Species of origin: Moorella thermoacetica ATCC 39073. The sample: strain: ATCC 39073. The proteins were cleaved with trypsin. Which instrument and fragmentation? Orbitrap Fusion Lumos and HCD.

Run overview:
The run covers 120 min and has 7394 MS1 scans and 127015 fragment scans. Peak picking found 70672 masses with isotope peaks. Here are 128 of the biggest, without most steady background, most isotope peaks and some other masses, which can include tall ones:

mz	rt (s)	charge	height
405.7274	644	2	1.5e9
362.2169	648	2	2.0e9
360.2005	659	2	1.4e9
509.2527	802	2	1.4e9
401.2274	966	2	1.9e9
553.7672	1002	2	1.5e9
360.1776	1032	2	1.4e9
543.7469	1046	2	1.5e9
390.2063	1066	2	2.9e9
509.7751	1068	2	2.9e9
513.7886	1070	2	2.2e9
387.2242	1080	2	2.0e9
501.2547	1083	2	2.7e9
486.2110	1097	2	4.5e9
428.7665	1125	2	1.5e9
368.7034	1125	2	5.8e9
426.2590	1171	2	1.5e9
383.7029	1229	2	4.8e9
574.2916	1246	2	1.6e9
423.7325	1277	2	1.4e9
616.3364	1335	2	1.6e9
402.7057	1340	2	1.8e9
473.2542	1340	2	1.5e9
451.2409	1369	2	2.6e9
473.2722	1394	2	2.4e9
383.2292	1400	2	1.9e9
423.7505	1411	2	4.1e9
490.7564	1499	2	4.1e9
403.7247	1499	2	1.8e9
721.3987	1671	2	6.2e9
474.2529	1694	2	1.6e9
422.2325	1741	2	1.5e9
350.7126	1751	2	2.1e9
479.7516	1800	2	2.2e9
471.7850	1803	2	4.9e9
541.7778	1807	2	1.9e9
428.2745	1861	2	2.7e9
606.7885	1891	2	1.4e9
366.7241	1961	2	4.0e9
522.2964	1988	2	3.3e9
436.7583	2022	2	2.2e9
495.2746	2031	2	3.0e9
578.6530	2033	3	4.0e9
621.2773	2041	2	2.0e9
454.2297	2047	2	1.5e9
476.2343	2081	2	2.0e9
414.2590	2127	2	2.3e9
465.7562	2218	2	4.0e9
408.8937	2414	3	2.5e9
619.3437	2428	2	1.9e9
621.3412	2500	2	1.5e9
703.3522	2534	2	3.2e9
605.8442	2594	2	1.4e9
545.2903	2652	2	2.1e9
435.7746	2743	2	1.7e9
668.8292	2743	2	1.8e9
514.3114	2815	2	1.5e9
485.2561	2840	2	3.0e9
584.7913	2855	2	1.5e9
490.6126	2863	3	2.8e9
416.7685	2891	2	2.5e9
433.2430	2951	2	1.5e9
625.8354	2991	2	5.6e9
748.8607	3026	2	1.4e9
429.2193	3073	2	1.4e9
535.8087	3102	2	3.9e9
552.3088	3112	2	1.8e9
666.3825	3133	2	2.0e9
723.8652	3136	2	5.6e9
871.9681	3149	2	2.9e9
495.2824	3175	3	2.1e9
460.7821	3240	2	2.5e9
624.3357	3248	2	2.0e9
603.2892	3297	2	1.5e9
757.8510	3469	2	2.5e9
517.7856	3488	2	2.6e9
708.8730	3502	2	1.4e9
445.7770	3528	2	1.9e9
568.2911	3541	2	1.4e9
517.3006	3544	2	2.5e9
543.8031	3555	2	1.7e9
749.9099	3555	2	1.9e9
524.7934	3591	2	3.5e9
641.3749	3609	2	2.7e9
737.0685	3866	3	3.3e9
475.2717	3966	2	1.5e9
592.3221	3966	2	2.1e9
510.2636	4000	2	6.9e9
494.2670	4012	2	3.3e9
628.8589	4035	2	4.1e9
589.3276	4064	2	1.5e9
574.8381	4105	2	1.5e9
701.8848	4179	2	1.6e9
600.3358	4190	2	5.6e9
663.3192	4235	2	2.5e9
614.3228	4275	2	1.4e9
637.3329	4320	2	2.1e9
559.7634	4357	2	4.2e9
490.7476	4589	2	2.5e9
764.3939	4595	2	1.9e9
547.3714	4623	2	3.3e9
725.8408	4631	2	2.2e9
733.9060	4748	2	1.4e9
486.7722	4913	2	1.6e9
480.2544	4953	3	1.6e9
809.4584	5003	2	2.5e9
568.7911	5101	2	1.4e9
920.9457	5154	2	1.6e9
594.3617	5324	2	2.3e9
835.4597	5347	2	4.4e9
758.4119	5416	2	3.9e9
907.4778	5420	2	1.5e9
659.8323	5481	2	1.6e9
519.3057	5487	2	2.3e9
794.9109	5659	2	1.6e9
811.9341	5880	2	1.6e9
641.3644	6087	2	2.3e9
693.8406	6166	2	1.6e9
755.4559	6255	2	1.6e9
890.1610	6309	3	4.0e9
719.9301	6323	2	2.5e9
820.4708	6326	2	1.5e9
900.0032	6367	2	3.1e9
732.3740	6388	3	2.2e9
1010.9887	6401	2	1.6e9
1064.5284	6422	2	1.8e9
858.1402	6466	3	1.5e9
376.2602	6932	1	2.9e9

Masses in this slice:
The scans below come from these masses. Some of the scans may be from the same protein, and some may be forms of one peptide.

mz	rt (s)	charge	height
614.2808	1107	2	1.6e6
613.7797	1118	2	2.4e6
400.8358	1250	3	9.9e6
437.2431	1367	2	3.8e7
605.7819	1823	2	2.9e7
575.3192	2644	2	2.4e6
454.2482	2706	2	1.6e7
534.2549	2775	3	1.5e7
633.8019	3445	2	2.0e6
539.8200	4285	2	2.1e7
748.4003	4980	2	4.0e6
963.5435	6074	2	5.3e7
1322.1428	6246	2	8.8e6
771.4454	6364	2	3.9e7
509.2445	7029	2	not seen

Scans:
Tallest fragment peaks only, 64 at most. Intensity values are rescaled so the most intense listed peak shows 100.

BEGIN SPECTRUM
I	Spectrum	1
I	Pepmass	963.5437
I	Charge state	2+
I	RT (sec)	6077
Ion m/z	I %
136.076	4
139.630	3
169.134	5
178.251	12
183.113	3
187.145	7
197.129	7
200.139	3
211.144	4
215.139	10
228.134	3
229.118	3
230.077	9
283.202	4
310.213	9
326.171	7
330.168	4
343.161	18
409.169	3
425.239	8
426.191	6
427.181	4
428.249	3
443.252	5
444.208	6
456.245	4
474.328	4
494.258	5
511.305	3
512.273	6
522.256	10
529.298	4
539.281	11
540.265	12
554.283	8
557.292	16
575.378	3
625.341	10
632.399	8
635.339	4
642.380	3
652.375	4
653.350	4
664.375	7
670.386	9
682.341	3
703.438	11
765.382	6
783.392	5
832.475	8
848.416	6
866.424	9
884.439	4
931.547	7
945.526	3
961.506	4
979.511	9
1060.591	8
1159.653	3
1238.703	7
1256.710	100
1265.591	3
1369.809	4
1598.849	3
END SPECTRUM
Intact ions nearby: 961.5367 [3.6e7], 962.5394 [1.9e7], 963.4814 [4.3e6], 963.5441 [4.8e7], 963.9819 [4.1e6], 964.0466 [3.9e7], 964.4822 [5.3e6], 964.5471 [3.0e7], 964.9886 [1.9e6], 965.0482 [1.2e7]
Rank 1: LTIDNIPVEVEAGTTILK
Conf.: 0.99
Other possibilities: -
Protein: NAD(P)-dependent iron-only hydrogenase catalytic subunit (Moth_1717, Q2RHS0)
Identified fragments: 187.145 [a2], 197.129 [b2-H2O], 200.139 [int. NI-CO], 211.144 [int. IP], 215.139 [b2], 228.134 [int. NI], 229.118 [int. ID], 230.077 [int. DN], 310.213 [b3-H2O], 326.171 [int. PVE], 330.168 [int. TID], 343.161 [int. IDN], 425.239 [b4-H2O], 443.252 [b4], 444.208 [int. TIDN], 456.245 [int. IDNI], 474.328 [y4], 529.298 [a5], 539.281 [b5-H2O], 540.265 [b5-NH3], 554.283 [int. PVEVE], 557.292 [b5], 575.378 [y5], 632.399 [y6], 642.380 [a6], 652.375 [b6-H2O], 653.350 [b6-NH3], 670.386 [b6], 703.438 [y7], 832.475 [y8], 931.547 [y9], 1060.591 [y10], 1159.653 [y11], 1238.703 [y12-H2O], 1256.710 [y12], 1369.809 [y13], 1598.849 [y15]

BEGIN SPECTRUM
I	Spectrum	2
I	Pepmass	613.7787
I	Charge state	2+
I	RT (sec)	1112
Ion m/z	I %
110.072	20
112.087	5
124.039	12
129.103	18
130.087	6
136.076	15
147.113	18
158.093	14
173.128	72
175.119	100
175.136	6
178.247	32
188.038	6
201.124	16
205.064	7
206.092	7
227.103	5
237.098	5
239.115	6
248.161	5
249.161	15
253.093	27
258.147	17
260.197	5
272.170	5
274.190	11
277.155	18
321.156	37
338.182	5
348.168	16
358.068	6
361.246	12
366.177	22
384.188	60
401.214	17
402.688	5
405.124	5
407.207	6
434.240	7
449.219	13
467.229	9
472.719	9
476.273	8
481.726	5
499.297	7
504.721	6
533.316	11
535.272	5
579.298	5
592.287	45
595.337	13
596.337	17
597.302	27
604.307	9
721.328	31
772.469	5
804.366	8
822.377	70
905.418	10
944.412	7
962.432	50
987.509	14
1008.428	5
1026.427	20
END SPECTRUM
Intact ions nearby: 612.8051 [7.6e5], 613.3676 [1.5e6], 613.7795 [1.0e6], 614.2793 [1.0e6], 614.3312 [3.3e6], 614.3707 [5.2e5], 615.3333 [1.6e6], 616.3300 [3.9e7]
Rank 1: SLGM[+15.9949]TEGQTMR
Conf.: 0.99
Other possibilities: -
Protein: Amino acid ABC transporter membrane protein, PAAT family (Moth_1127, Q2RJE8)
Identified fragments: 112.087 [immonium R-NH3], 158.093 [y1-NH3], 173.128 [a2], 175.119 [y1], 201.124 [b2], 258.147 [b3], 402.688 [y7-H2O 2+], 407.207 [y3], 504.721 [y9-H2O 2+], 535.272 [y4], 592.287 [y5], 721.328 [y6], 804.366 [y7-H2O], 822.377 [y7], 905.418 [y8-CH4SO], 962.432 [y9-CH4SO], 1008.428 [y9-H2O], 1026.427 [y9]

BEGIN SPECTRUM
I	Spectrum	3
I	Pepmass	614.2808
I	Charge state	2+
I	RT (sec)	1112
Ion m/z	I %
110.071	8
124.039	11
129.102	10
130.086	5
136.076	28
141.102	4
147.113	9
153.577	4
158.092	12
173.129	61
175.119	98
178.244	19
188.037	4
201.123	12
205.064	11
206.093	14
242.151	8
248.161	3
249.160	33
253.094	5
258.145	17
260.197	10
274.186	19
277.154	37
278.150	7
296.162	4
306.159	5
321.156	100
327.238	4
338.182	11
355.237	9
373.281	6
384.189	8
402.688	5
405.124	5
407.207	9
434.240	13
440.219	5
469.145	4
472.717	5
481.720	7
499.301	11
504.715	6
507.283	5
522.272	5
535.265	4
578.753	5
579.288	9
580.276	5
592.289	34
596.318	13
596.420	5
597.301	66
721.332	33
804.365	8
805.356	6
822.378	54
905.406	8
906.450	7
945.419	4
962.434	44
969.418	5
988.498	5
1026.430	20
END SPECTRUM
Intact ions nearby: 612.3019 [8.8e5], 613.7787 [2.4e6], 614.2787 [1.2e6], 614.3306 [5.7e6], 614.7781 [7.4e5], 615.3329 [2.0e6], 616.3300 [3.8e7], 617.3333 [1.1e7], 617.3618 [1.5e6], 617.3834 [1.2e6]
Rank 1: SLGM[+15.9949]TEGQTMR selected as M+1
Conf.: 0.99
Other possibilities: -
Protein: Amino acid ABC transporter membrane protein, PAAT family (Moth_1127, Q2RJE8)
Identified fragments: 158.092 [y1-NH3], 173.129 [a2], 175.119 [y1], 201.123 [b2], 258.145 [b3], 306.159 [y2], 402.688 [y7-H2O 2+], 407.207 [y3], 504.715 [y9-H2O 2+], 535.265 [y4], 592.289 [y5], 721.332 [y6], 804.365 [y7-H2O], 805.356 [y7-NH3], 822.378 [y7], 962.434 [y9-CH4SO], 969.418 [y8], 1026.430 [y9]

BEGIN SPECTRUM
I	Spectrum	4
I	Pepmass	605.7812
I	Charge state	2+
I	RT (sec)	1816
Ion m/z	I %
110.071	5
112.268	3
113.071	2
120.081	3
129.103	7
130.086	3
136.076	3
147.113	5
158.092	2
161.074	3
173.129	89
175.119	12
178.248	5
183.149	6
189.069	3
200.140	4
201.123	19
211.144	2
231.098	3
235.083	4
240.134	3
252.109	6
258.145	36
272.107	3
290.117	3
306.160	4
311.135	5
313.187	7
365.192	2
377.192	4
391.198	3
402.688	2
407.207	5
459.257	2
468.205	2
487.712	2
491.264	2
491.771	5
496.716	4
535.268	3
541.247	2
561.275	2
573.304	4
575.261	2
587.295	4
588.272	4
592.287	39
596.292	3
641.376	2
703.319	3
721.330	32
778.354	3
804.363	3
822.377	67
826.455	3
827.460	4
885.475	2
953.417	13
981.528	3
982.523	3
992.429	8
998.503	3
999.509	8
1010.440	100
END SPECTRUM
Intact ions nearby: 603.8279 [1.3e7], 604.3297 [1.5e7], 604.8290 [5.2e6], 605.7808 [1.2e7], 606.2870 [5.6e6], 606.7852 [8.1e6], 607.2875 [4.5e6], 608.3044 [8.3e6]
Compared with scan 2, this peptide measures about 15.99 Da lighter. The peaks in common include scan 2's b2, b3, y1, y3, y4, y5, y6 and y7. Shifted by that mass: scan 2's y9 to 1010.440.
Rank 1: SLGMTEGQTMR
Conf.: 0.99
Other possibilities: -
Protein: Amino acid ABC transporter membrane protein, PAAT family (Moth_1127, Q2RJE8)
Identified fragments: 158.092 [y1-NH3], 161.074 [int. GM-CO], 173.129 [a2], 175.119 [y1], 189.069 [int. GM], 201.123 [b2], 231.098 [int. TE], 240.134 [b3-H2O], 258.145 [b3], 272.107 [int. GMT-H2O], 290.117 [int. GMT], 306.160 [y2], 402.688 [y7-H2O 2+], 407.207 [y3], 468.205 [y8-H2O 2+], 496.716 [y9-H2O 2+], 535.268 [y4], 575.261 [y5-NH3], 592.287 [y5], 703.319 [y6-H2O], 721.330 [y6], 804.363 [b8], 822.377 [y7], 953.417 [y8], 992.429 [y9-H2O], 1010.440 [y9]

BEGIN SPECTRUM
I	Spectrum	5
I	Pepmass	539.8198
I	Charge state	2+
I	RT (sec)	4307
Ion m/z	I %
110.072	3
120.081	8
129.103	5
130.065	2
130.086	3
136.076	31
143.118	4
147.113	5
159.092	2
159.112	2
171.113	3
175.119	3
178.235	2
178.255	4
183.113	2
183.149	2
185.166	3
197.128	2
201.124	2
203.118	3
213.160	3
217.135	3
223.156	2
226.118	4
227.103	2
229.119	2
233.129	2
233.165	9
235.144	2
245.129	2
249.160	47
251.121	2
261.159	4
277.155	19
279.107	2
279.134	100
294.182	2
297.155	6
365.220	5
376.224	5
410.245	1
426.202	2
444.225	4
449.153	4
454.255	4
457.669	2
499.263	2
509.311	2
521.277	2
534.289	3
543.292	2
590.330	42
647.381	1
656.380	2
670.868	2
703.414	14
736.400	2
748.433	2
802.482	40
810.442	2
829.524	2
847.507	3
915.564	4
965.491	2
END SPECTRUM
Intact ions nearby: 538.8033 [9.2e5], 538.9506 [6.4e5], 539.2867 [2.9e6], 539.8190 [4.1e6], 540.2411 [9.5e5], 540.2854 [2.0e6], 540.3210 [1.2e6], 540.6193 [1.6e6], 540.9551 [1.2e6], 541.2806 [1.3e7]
Rank 1: YIVLPQAFK
Conf.: 0.99
Other possibilities: -
Protein: Amino acid ABC transporter membrane protein, PAAT family (Moth_1127, Q2RJE8)
Identified fragments: 120.081 [immonium F], 129.103 [y1-H2O], 130.086 [y1-NH3], 136.076 [immonium Y], 147.113 [y1], 185.166 [int. IV-CO], 213.160 [int. IV], 226.118 [int. PQ], 249.160 [a2], 277.155 [b2], 294.182 [y2], 297.155 [int. PQA], 365.220 [y3], 376.224 [b3], 444.225 [int. PQAF], 590.330 [y5], 703.414 [y6], 802.482 [y7], 915.564 [y8]

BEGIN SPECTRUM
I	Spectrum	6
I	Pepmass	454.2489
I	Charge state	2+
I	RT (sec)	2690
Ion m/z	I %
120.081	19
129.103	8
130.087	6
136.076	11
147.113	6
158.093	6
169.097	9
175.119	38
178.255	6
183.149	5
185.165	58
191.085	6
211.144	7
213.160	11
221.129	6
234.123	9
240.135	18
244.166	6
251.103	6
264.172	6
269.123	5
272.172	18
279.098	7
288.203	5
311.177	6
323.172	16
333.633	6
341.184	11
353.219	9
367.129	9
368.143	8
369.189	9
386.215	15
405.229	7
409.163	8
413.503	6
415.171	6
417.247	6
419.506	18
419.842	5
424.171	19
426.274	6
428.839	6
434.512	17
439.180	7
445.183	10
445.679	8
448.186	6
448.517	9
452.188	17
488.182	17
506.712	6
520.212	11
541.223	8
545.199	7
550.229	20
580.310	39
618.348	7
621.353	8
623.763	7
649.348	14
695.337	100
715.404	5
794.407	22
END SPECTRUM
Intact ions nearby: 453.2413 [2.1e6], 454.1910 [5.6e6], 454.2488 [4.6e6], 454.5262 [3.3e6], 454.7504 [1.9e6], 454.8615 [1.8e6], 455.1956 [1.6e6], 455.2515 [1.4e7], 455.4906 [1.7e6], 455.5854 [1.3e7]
Rank 1: LVDYLER
Conf.: 0.99
Other possibilities: -
Protein: Amino acid ABC transporter membrane protein, PAAT family (Moth_1127, Q2RJE8)
Identified fragments: 136.076 [immonium Y], 158.093 [y1-NH3], 175.119 [y1], 185.165 [a2], 213.160 [b2], 417.247 [y3], 580.310 [y4], 695.337 [y5], 794.407 [y6]

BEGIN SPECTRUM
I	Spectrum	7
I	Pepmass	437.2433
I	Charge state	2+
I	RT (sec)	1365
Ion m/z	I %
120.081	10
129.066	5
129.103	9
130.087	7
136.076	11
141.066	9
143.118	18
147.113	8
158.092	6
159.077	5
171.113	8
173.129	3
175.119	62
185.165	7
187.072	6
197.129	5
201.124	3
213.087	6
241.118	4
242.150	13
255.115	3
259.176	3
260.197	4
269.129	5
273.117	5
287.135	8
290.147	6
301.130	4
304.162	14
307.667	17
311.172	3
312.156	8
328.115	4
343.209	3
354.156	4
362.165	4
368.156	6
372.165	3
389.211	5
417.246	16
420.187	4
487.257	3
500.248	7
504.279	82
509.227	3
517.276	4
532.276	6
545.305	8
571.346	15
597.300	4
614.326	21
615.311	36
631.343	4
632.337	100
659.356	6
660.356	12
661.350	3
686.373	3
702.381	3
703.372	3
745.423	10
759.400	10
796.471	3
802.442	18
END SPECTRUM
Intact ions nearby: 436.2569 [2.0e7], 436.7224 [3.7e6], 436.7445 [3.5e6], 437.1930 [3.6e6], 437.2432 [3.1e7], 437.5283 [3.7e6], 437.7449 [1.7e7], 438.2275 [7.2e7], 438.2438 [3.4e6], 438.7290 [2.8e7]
Rank 1: AGIQSIER
Conf.: 0.99
Other possibilities: -
Protein: Amino acid ABC transporter membrane protein, PAAT family (Moth_1127, Q2RJE8)
Identified fragments: 129.066 [b2], 143.118 [int. GI-CO], 158.092 [y1-NH3], 171.113 [int. GI], 173.129 [int. SI-CO], 175.119 [y1], 201.124 [int. SI], 242.150 [b3], 287.135 [y2-NH3], 304.162 [y2], 307.667 [y5-H2O 2+], 417.246 [y3], 487.257 [y4-NH3], 504.279 [y4], 614.326 [y5-H2O], 615.311 [y5-NH3], 632.337 [y5], 745.423 [y6], 802.442 [y7]

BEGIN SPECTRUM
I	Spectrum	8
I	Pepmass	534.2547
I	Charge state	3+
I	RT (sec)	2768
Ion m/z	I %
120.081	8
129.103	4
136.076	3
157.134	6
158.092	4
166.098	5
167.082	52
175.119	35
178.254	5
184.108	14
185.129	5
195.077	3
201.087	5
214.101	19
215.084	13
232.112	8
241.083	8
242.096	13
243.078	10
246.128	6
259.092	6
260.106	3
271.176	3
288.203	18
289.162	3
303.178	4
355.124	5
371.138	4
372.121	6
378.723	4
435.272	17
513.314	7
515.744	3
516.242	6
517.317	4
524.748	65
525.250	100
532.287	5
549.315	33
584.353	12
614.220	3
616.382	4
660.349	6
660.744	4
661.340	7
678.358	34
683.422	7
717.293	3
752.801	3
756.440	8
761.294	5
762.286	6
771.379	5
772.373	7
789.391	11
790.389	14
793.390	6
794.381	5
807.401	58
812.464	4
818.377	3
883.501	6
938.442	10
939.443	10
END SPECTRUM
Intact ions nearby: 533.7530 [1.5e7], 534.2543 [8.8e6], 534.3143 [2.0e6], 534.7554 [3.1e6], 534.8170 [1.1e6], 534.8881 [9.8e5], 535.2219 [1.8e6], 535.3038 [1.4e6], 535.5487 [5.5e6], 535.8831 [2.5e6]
Rank 1: unassigned
Part of the spectrum fits: QMEENFLR (2+, m/z 533.75): 175.119 [y1], 260.106 [b2], 288.203 [y2], 435.272 [y3], 549.315 [y4], 678.358 [y5], 807.401 [y6], 938.442 [y7]

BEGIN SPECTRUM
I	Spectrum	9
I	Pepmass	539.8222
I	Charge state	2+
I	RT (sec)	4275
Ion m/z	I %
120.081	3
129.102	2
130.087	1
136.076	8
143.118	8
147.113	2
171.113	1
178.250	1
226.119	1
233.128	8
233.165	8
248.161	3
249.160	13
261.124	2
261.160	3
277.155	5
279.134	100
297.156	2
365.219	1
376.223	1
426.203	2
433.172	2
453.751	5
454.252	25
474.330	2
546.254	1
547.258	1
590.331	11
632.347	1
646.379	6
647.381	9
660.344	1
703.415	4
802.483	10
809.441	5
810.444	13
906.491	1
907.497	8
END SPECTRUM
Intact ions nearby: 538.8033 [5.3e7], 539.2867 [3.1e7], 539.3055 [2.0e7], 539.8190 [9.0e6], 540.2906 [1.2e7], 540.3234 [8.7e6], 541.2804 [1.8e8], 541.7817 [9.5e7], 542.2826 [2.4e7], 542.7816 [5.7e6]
Same precursor as scan 5. Shared peaks include that scan's b2, b3, y1, y3, y5, y6 and y7.
Rank 1: YIVLPQAFK
Conf.: 0.90
Other possibilities: -
Protein: Amino acid ABC transporter membrane protein, PAAT family (Moth_1127, Q2RJE8)
Identified fragments: 120.081 [immonium F], 129.102 [y1-H2O], 130.087 [y1-NH3], 136.076 [immonium Y], 147.113 [y1], 249.160 [a2], 277.155 [b2], 297.156 [int. PQA], 365.219 [y3], 376.223 [b3], 590.331 [y5], 703.415 [y6], 802.483 [y7]
Likely also present: GLPYGDLLTK (2+, m/z 538.80): 171.113 [b2], 248.161 [y2], 474.330 [y4], 646.379 [y6], 809.441 [y7], 906.491 [y8]

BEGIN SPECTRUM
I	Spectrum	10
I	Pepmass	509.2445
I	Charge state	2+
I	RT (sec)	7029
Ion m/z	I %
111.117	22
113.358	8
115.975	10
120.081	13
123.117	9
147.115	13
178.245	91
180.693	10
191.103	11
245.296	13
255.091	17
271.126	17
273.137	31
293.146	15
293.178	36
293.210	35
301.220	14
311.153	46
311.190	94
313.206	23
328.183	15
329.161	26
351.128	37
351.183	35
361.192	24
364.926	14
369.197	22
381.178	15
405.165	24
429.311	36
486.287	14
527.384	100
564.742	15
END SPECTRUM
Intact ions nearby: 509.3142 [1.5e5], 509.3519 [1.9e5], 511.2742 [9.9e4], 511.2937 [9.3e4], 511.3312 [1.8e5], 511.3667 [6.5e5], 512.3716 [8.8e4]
Rank 1: no reliable match

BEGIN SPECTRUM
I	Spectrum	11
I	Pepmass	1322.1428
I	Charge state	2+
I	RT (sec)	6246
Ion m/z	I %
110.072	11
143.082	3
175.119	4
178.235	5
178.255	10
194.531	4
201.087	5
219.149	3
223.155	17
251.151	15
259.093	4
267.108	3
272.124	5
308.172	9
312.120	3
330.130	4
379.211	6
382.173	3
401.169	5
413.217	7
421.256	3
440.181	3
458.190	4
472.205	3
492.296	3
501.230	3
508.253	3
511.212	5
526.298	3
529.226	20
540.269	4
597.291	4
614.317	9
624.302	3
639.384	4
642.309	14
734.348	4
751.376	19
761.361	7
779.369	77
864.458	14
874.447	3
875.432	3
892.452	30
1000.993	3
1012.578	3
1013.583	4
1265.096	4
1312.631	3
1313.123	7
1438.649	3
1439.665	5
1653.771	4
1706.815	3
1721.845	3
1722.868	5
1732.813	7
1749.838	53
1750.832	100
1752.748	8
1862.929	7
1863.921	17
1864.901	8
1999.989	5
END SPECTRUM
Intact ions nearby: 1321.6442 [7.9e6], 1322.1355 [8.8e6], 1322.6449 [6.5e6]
Rank 1: AAEEAGIHIPTLCYLEGINEIGACR
Conf.: 0.90
Other possibilities: -
Protein: NAD(P)-dependent iron-only hydrogenase catalytic subunit (Moth_1717, Q2RHS0)
Identified fragments: 110.072 [immonium H], 143.082 [b2], 175.119 [y1], 201.087 [int. AE], 223.155 [int. IH-CO], 251.151 [int. IH], 259.093 [int. EE], 272.124 [b3], 308.172 [int. GIH], 312.120 [int. AEE-H2O], 330.130 [int. AEE], 379.211 [int. AGIH], 401.169 [b4], 421.256 [int. GIHI], 472.205 [b5], 501.230 [a6], 511.212 [b6-H2O], 529.226 [b6], 614.317 [a7], 624.302 [b7-H2O], 642.309 [b7], 751.376 [a8], 761.361 [b8-H2O], 779.369 [b8], 864.458 [a9], 874.447 [b9-H2O], 892.452 [b9], 1863.921 [b18-H2O]

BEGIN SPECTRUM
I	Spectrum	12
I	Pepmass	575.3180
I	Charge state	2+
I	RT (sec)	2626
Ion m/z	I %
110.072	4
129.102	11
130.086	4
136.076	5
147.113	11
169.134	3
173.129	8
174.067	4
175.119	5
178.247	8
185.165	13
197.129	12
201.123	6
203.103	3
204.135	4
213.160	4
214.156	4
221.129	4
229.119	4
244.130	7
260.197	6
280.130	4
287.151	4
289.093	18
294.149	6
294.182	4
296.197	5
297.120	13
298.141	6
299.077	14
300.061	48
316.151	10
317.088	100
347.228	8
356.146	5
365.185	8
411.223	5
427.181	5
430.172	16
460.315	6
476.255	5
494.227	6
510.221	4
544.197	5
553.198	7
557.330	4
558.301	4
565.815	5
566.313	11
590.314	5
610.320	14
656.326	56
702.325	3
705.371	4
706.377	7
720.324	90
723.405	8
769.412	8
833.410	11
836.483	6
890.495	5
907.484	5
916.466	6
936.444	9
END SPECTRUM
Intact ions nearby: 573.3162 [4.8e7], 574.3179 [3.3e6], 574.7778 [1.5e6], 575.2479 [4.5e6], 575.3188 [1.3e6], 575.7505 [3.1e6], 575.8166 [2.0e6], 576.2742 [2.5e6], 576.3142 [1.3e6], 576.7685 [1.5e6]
Rank 1: QGQLISGATFK
Conf.: 0.80
Other possibilities: -
Protein: Amino acid ABC transporter membrane protein, PAAT family (Moth_1127, Q2RJE8), if the peptide is right
Identified fragments: 129.102 [y1-H2O], 130.086 [y1-NH3], 147.113 [y1], 294.182 [y2], 297.120 [b3-NH3], 566.313 [precursor-H2O 2+], 610.320 [y6], 706.377 [y7-NH3], 723.405 [y7], 836.483 [y8]

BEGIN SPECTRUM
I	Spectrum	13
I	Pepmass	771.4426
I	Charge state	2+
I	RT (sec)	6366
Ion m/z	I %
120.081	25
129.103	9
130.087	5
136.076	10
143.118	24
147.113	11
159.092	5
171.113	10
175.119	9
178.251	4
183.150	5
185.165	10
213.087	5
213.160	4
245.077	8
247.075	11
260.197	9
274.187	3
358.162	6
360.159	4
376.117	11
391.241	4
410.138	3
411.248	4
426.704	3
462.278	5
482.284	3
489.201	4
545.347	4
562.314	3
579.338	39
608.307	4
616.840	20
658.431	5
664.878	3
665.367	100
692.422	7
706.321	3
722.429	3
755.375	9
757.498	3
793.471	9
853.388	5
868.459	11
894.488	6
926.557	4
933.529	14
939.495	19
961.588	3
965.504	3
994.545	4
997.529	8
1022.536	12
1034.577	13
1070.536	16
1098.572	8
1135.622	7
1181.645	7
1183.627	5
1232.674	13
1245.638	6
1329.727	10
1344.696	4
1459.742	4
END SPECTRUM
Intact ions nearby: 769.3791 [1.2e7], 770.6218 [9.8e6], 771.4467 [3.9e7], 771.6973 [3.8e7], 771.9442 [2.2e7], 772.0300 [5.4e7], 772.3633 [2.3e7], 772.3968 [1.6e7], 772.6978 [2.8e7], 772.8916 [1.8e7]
Rank 1: VIPPLGNEFIAMLK
Conf.: 0.99
Other possibilities: -
Protein: Amino acid ABC transporter membrane protein, PAAT family (Moth_1127, Q2RJE8)
Identified fragments: 120.081 [immonium F], 129.103 [y1-H2O], 130.087 [y1-NH3], 147.113 [y1], 185.165 [a2], 213.160 [b2], 260.197 [y2], 391.241 [y3], 462.278 [y4], 608.307 [int. PPLGNE], 616.840 [y11 2+], 665.367 [y12 2+], 722.429 [y6], 1022.536 [y9], 1135.622 [y10], 1232.674 [y11], 1329.727 [y12]
Likely also present: AVMDELMDYFTGM[+15.9949]TLPAHVR (3+, m/z 771.70): 171.113 [b2], 175.119 [y1], 274.187 [y2], 411.248 [y3], 482.284 [y4], 579.338 [y5], 692.422 [y6], 793.471 [y7], 997.529 [y9], 1098.572 [y10], 1245.638 [y11]

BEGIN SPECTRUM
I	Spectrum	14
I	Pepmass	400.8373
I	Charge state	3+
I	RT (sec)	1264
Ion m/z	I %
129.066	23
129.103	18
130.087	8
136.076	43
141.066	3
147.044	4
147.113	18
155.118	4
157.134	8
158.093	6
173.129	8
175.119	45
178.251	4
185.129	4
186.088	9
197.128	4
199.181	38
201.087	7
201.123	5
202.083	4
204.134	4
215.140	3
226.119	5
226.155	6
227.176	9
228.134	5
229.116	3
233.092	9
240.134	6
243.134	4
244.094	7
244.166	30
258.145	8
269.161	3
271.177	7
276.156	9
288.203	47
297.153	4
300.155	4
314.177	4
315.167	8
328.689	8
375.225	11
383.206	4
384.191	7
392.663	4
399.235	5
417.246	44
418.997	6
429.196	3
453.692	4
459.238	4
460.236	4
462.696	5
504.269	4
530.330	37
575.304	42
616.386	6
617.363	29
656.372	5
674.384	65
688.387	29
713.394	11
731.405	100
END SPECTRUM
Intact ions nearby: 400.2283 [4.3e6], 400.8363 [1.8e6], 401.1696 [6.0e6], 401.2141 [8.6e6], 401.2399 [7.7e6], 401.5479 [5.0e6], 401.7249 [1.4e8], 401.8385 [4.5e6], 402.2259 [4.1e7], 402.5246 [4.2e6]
Rank 1: no peptide assigned
Part of the spectrum fits: AGGSLEIR (2+, m/z 401.72): 129.066 [b2], 175.119 [y1], 186.088 [b3], 288.203 [y2], 417.246 [y3], 530.330 [y4], 617.363 [y5], 674.384 [y6], 731.405 [y7]

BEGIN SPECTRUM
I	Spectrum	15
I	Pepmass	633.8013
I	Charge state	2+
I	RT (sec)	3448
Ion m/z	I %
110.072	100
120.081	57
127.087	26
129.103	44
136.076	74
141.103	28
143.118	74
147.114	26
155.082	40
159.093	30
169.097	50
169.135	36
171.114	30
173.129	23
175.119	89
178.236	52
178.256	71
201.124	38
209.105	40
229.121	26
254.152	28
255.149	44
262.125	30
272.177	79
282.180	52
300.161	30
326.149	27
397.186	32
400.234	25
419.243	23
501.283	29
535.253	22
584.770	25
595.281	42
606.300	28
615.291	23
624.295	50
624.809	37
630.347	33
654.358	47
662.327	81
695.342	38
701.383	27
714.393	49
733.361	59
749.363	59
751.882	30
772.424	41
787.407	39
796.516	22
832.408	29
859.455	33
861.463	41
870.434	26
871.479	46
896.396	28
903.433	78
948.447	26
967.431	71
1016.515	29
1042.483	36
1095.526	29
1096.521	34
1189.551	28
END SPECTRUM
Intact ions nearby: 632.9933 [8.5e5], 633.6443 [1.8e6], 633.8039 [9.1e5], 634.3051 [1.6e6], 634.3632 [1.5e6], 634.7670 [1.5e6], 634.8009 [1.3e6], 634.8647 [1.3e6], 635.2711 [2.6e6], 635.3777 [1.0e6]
Rank 1: not identified

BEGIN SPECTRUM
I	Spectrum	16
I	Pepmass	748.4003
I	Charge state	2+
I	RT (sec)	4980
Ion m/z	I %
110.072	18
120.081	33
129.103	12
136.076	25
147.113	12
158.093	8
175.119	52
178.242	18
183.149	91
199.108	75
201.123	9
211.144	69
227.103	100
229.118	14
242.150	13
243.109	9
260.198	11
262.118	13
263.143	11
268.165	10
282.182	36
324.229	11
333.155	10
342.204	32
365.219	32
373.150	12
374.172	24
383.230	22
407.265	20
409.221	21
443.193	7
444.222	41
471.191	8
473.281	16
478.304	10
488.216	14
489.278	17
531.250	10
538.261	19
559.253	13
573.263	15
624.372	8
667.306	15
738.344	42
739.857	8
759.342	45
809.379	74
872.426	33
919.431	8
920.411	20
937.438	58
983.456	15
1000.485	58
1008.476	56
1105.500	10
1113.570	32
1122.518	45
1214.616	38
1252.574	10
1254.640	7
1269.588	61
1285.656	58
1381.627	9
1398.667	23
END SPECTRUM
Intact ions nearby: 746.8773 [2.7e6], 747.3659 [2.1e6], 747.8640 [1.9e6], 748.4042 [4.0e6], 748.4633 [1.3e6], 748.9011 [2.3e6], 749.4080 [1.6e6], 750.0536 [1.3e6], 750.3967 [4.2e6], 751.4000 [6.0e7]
Rank 1: PLATIQIWEGPDR
Conf.: 0.99
Other possibilities: -
Protein: 4-oxalocrotonate tautomerase (Moth_2264, Q2RG88)
Identified fragments: 158.093 [y1-NH3], 175.119 [y1], 183.149 [a2], 211.144 [b2], 282.182 [b3], 365.219 [b4-H2O], 373.150 [int. WEG], 383.230 [b4], 444.222 [y4], 478.304 [b5-H2O], 573.263 [y5], 624.372 [b6], 759.342 [y6], 872.426 [y7], 983.456 [y8-NH3], 1000.485 [y8], 1113.570 [y9], 1214.616 [y10], 1285.656 [y11]

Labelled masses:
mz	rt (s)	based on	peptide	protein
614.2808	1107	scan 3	SLGM[+15.9949]TEGQTMR selected as M+1	Amino acid ABC transporter membrane protein, PAAT family (Q2RJE8)
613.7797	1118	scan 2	SLGM[+15.9949]TEGQTMR	Amino acid ABC transporter membrane protein, PAAT family (Q2RJE8)
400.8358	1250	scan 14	no label	-
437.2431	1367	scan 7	AGIQSIER	Amino acid ABC transporter membrane protein, PAAT family (Q2RJE8)
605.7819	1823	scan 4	SLGMTEGQTMR	Amino acid ABC transporter membrane protein, PAAT family (Q2RJE8)
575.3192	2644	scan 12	QGQLISGATFK (uncertain)	Amino acid ABC transporter membrane protein, PAAT family (Q2RJE8), if the peptide is right
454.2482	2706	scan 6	LVDYLER	Amino acid ABC transporter membrane protein, PAAT family (Q2RJE8)
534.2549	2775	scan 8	no label	-
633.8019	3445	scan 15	no label	-
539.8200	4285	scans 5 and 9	YIVLPQAFK	Amino acid ABC transporter membrane protein, PAAT family (Q2RJE8)
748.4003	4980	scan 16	PLATIQIWEGPDR	4-oxalocrotonate tautomerase (Q2RG88)
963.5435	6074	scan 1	LTIDNIPVEVEAGTTILK	NAD(P)-dependent iron-only hydrogenase catalytic subunit (Q2RHS0)
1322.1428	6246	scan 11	AAEEAGIHIPTLCYLEGINEIGACR	NAD(P)-dependent iron-only hydrogenase catalytic subunit (Q2RHS0)
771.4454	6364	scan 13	VIPPLGNEFIAMLK	Amino acid ABC transporter membrane protein, PAAT family (Q2RJE8)
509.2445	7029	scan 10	no label	-

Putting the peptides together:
- Scans 1 and 11: 2 peptides of NAD(P)-dependent iron-only hydrogenase catalytic subunit (Moth_1717, Q2RHS0). These scans cover residues 6-48 of its 573 residues.
- Scans 2, 3, 4, 5, 6, 7, 9 and 13: 5 peptides of Amino acid ABC transporter membrane protein, PAAT family (Moth_1127, Q2RJE8). These scans cover residues 124-131, 139-158, 160-173 and 221-227 of its 237 residues. Scan 12 may belong here too.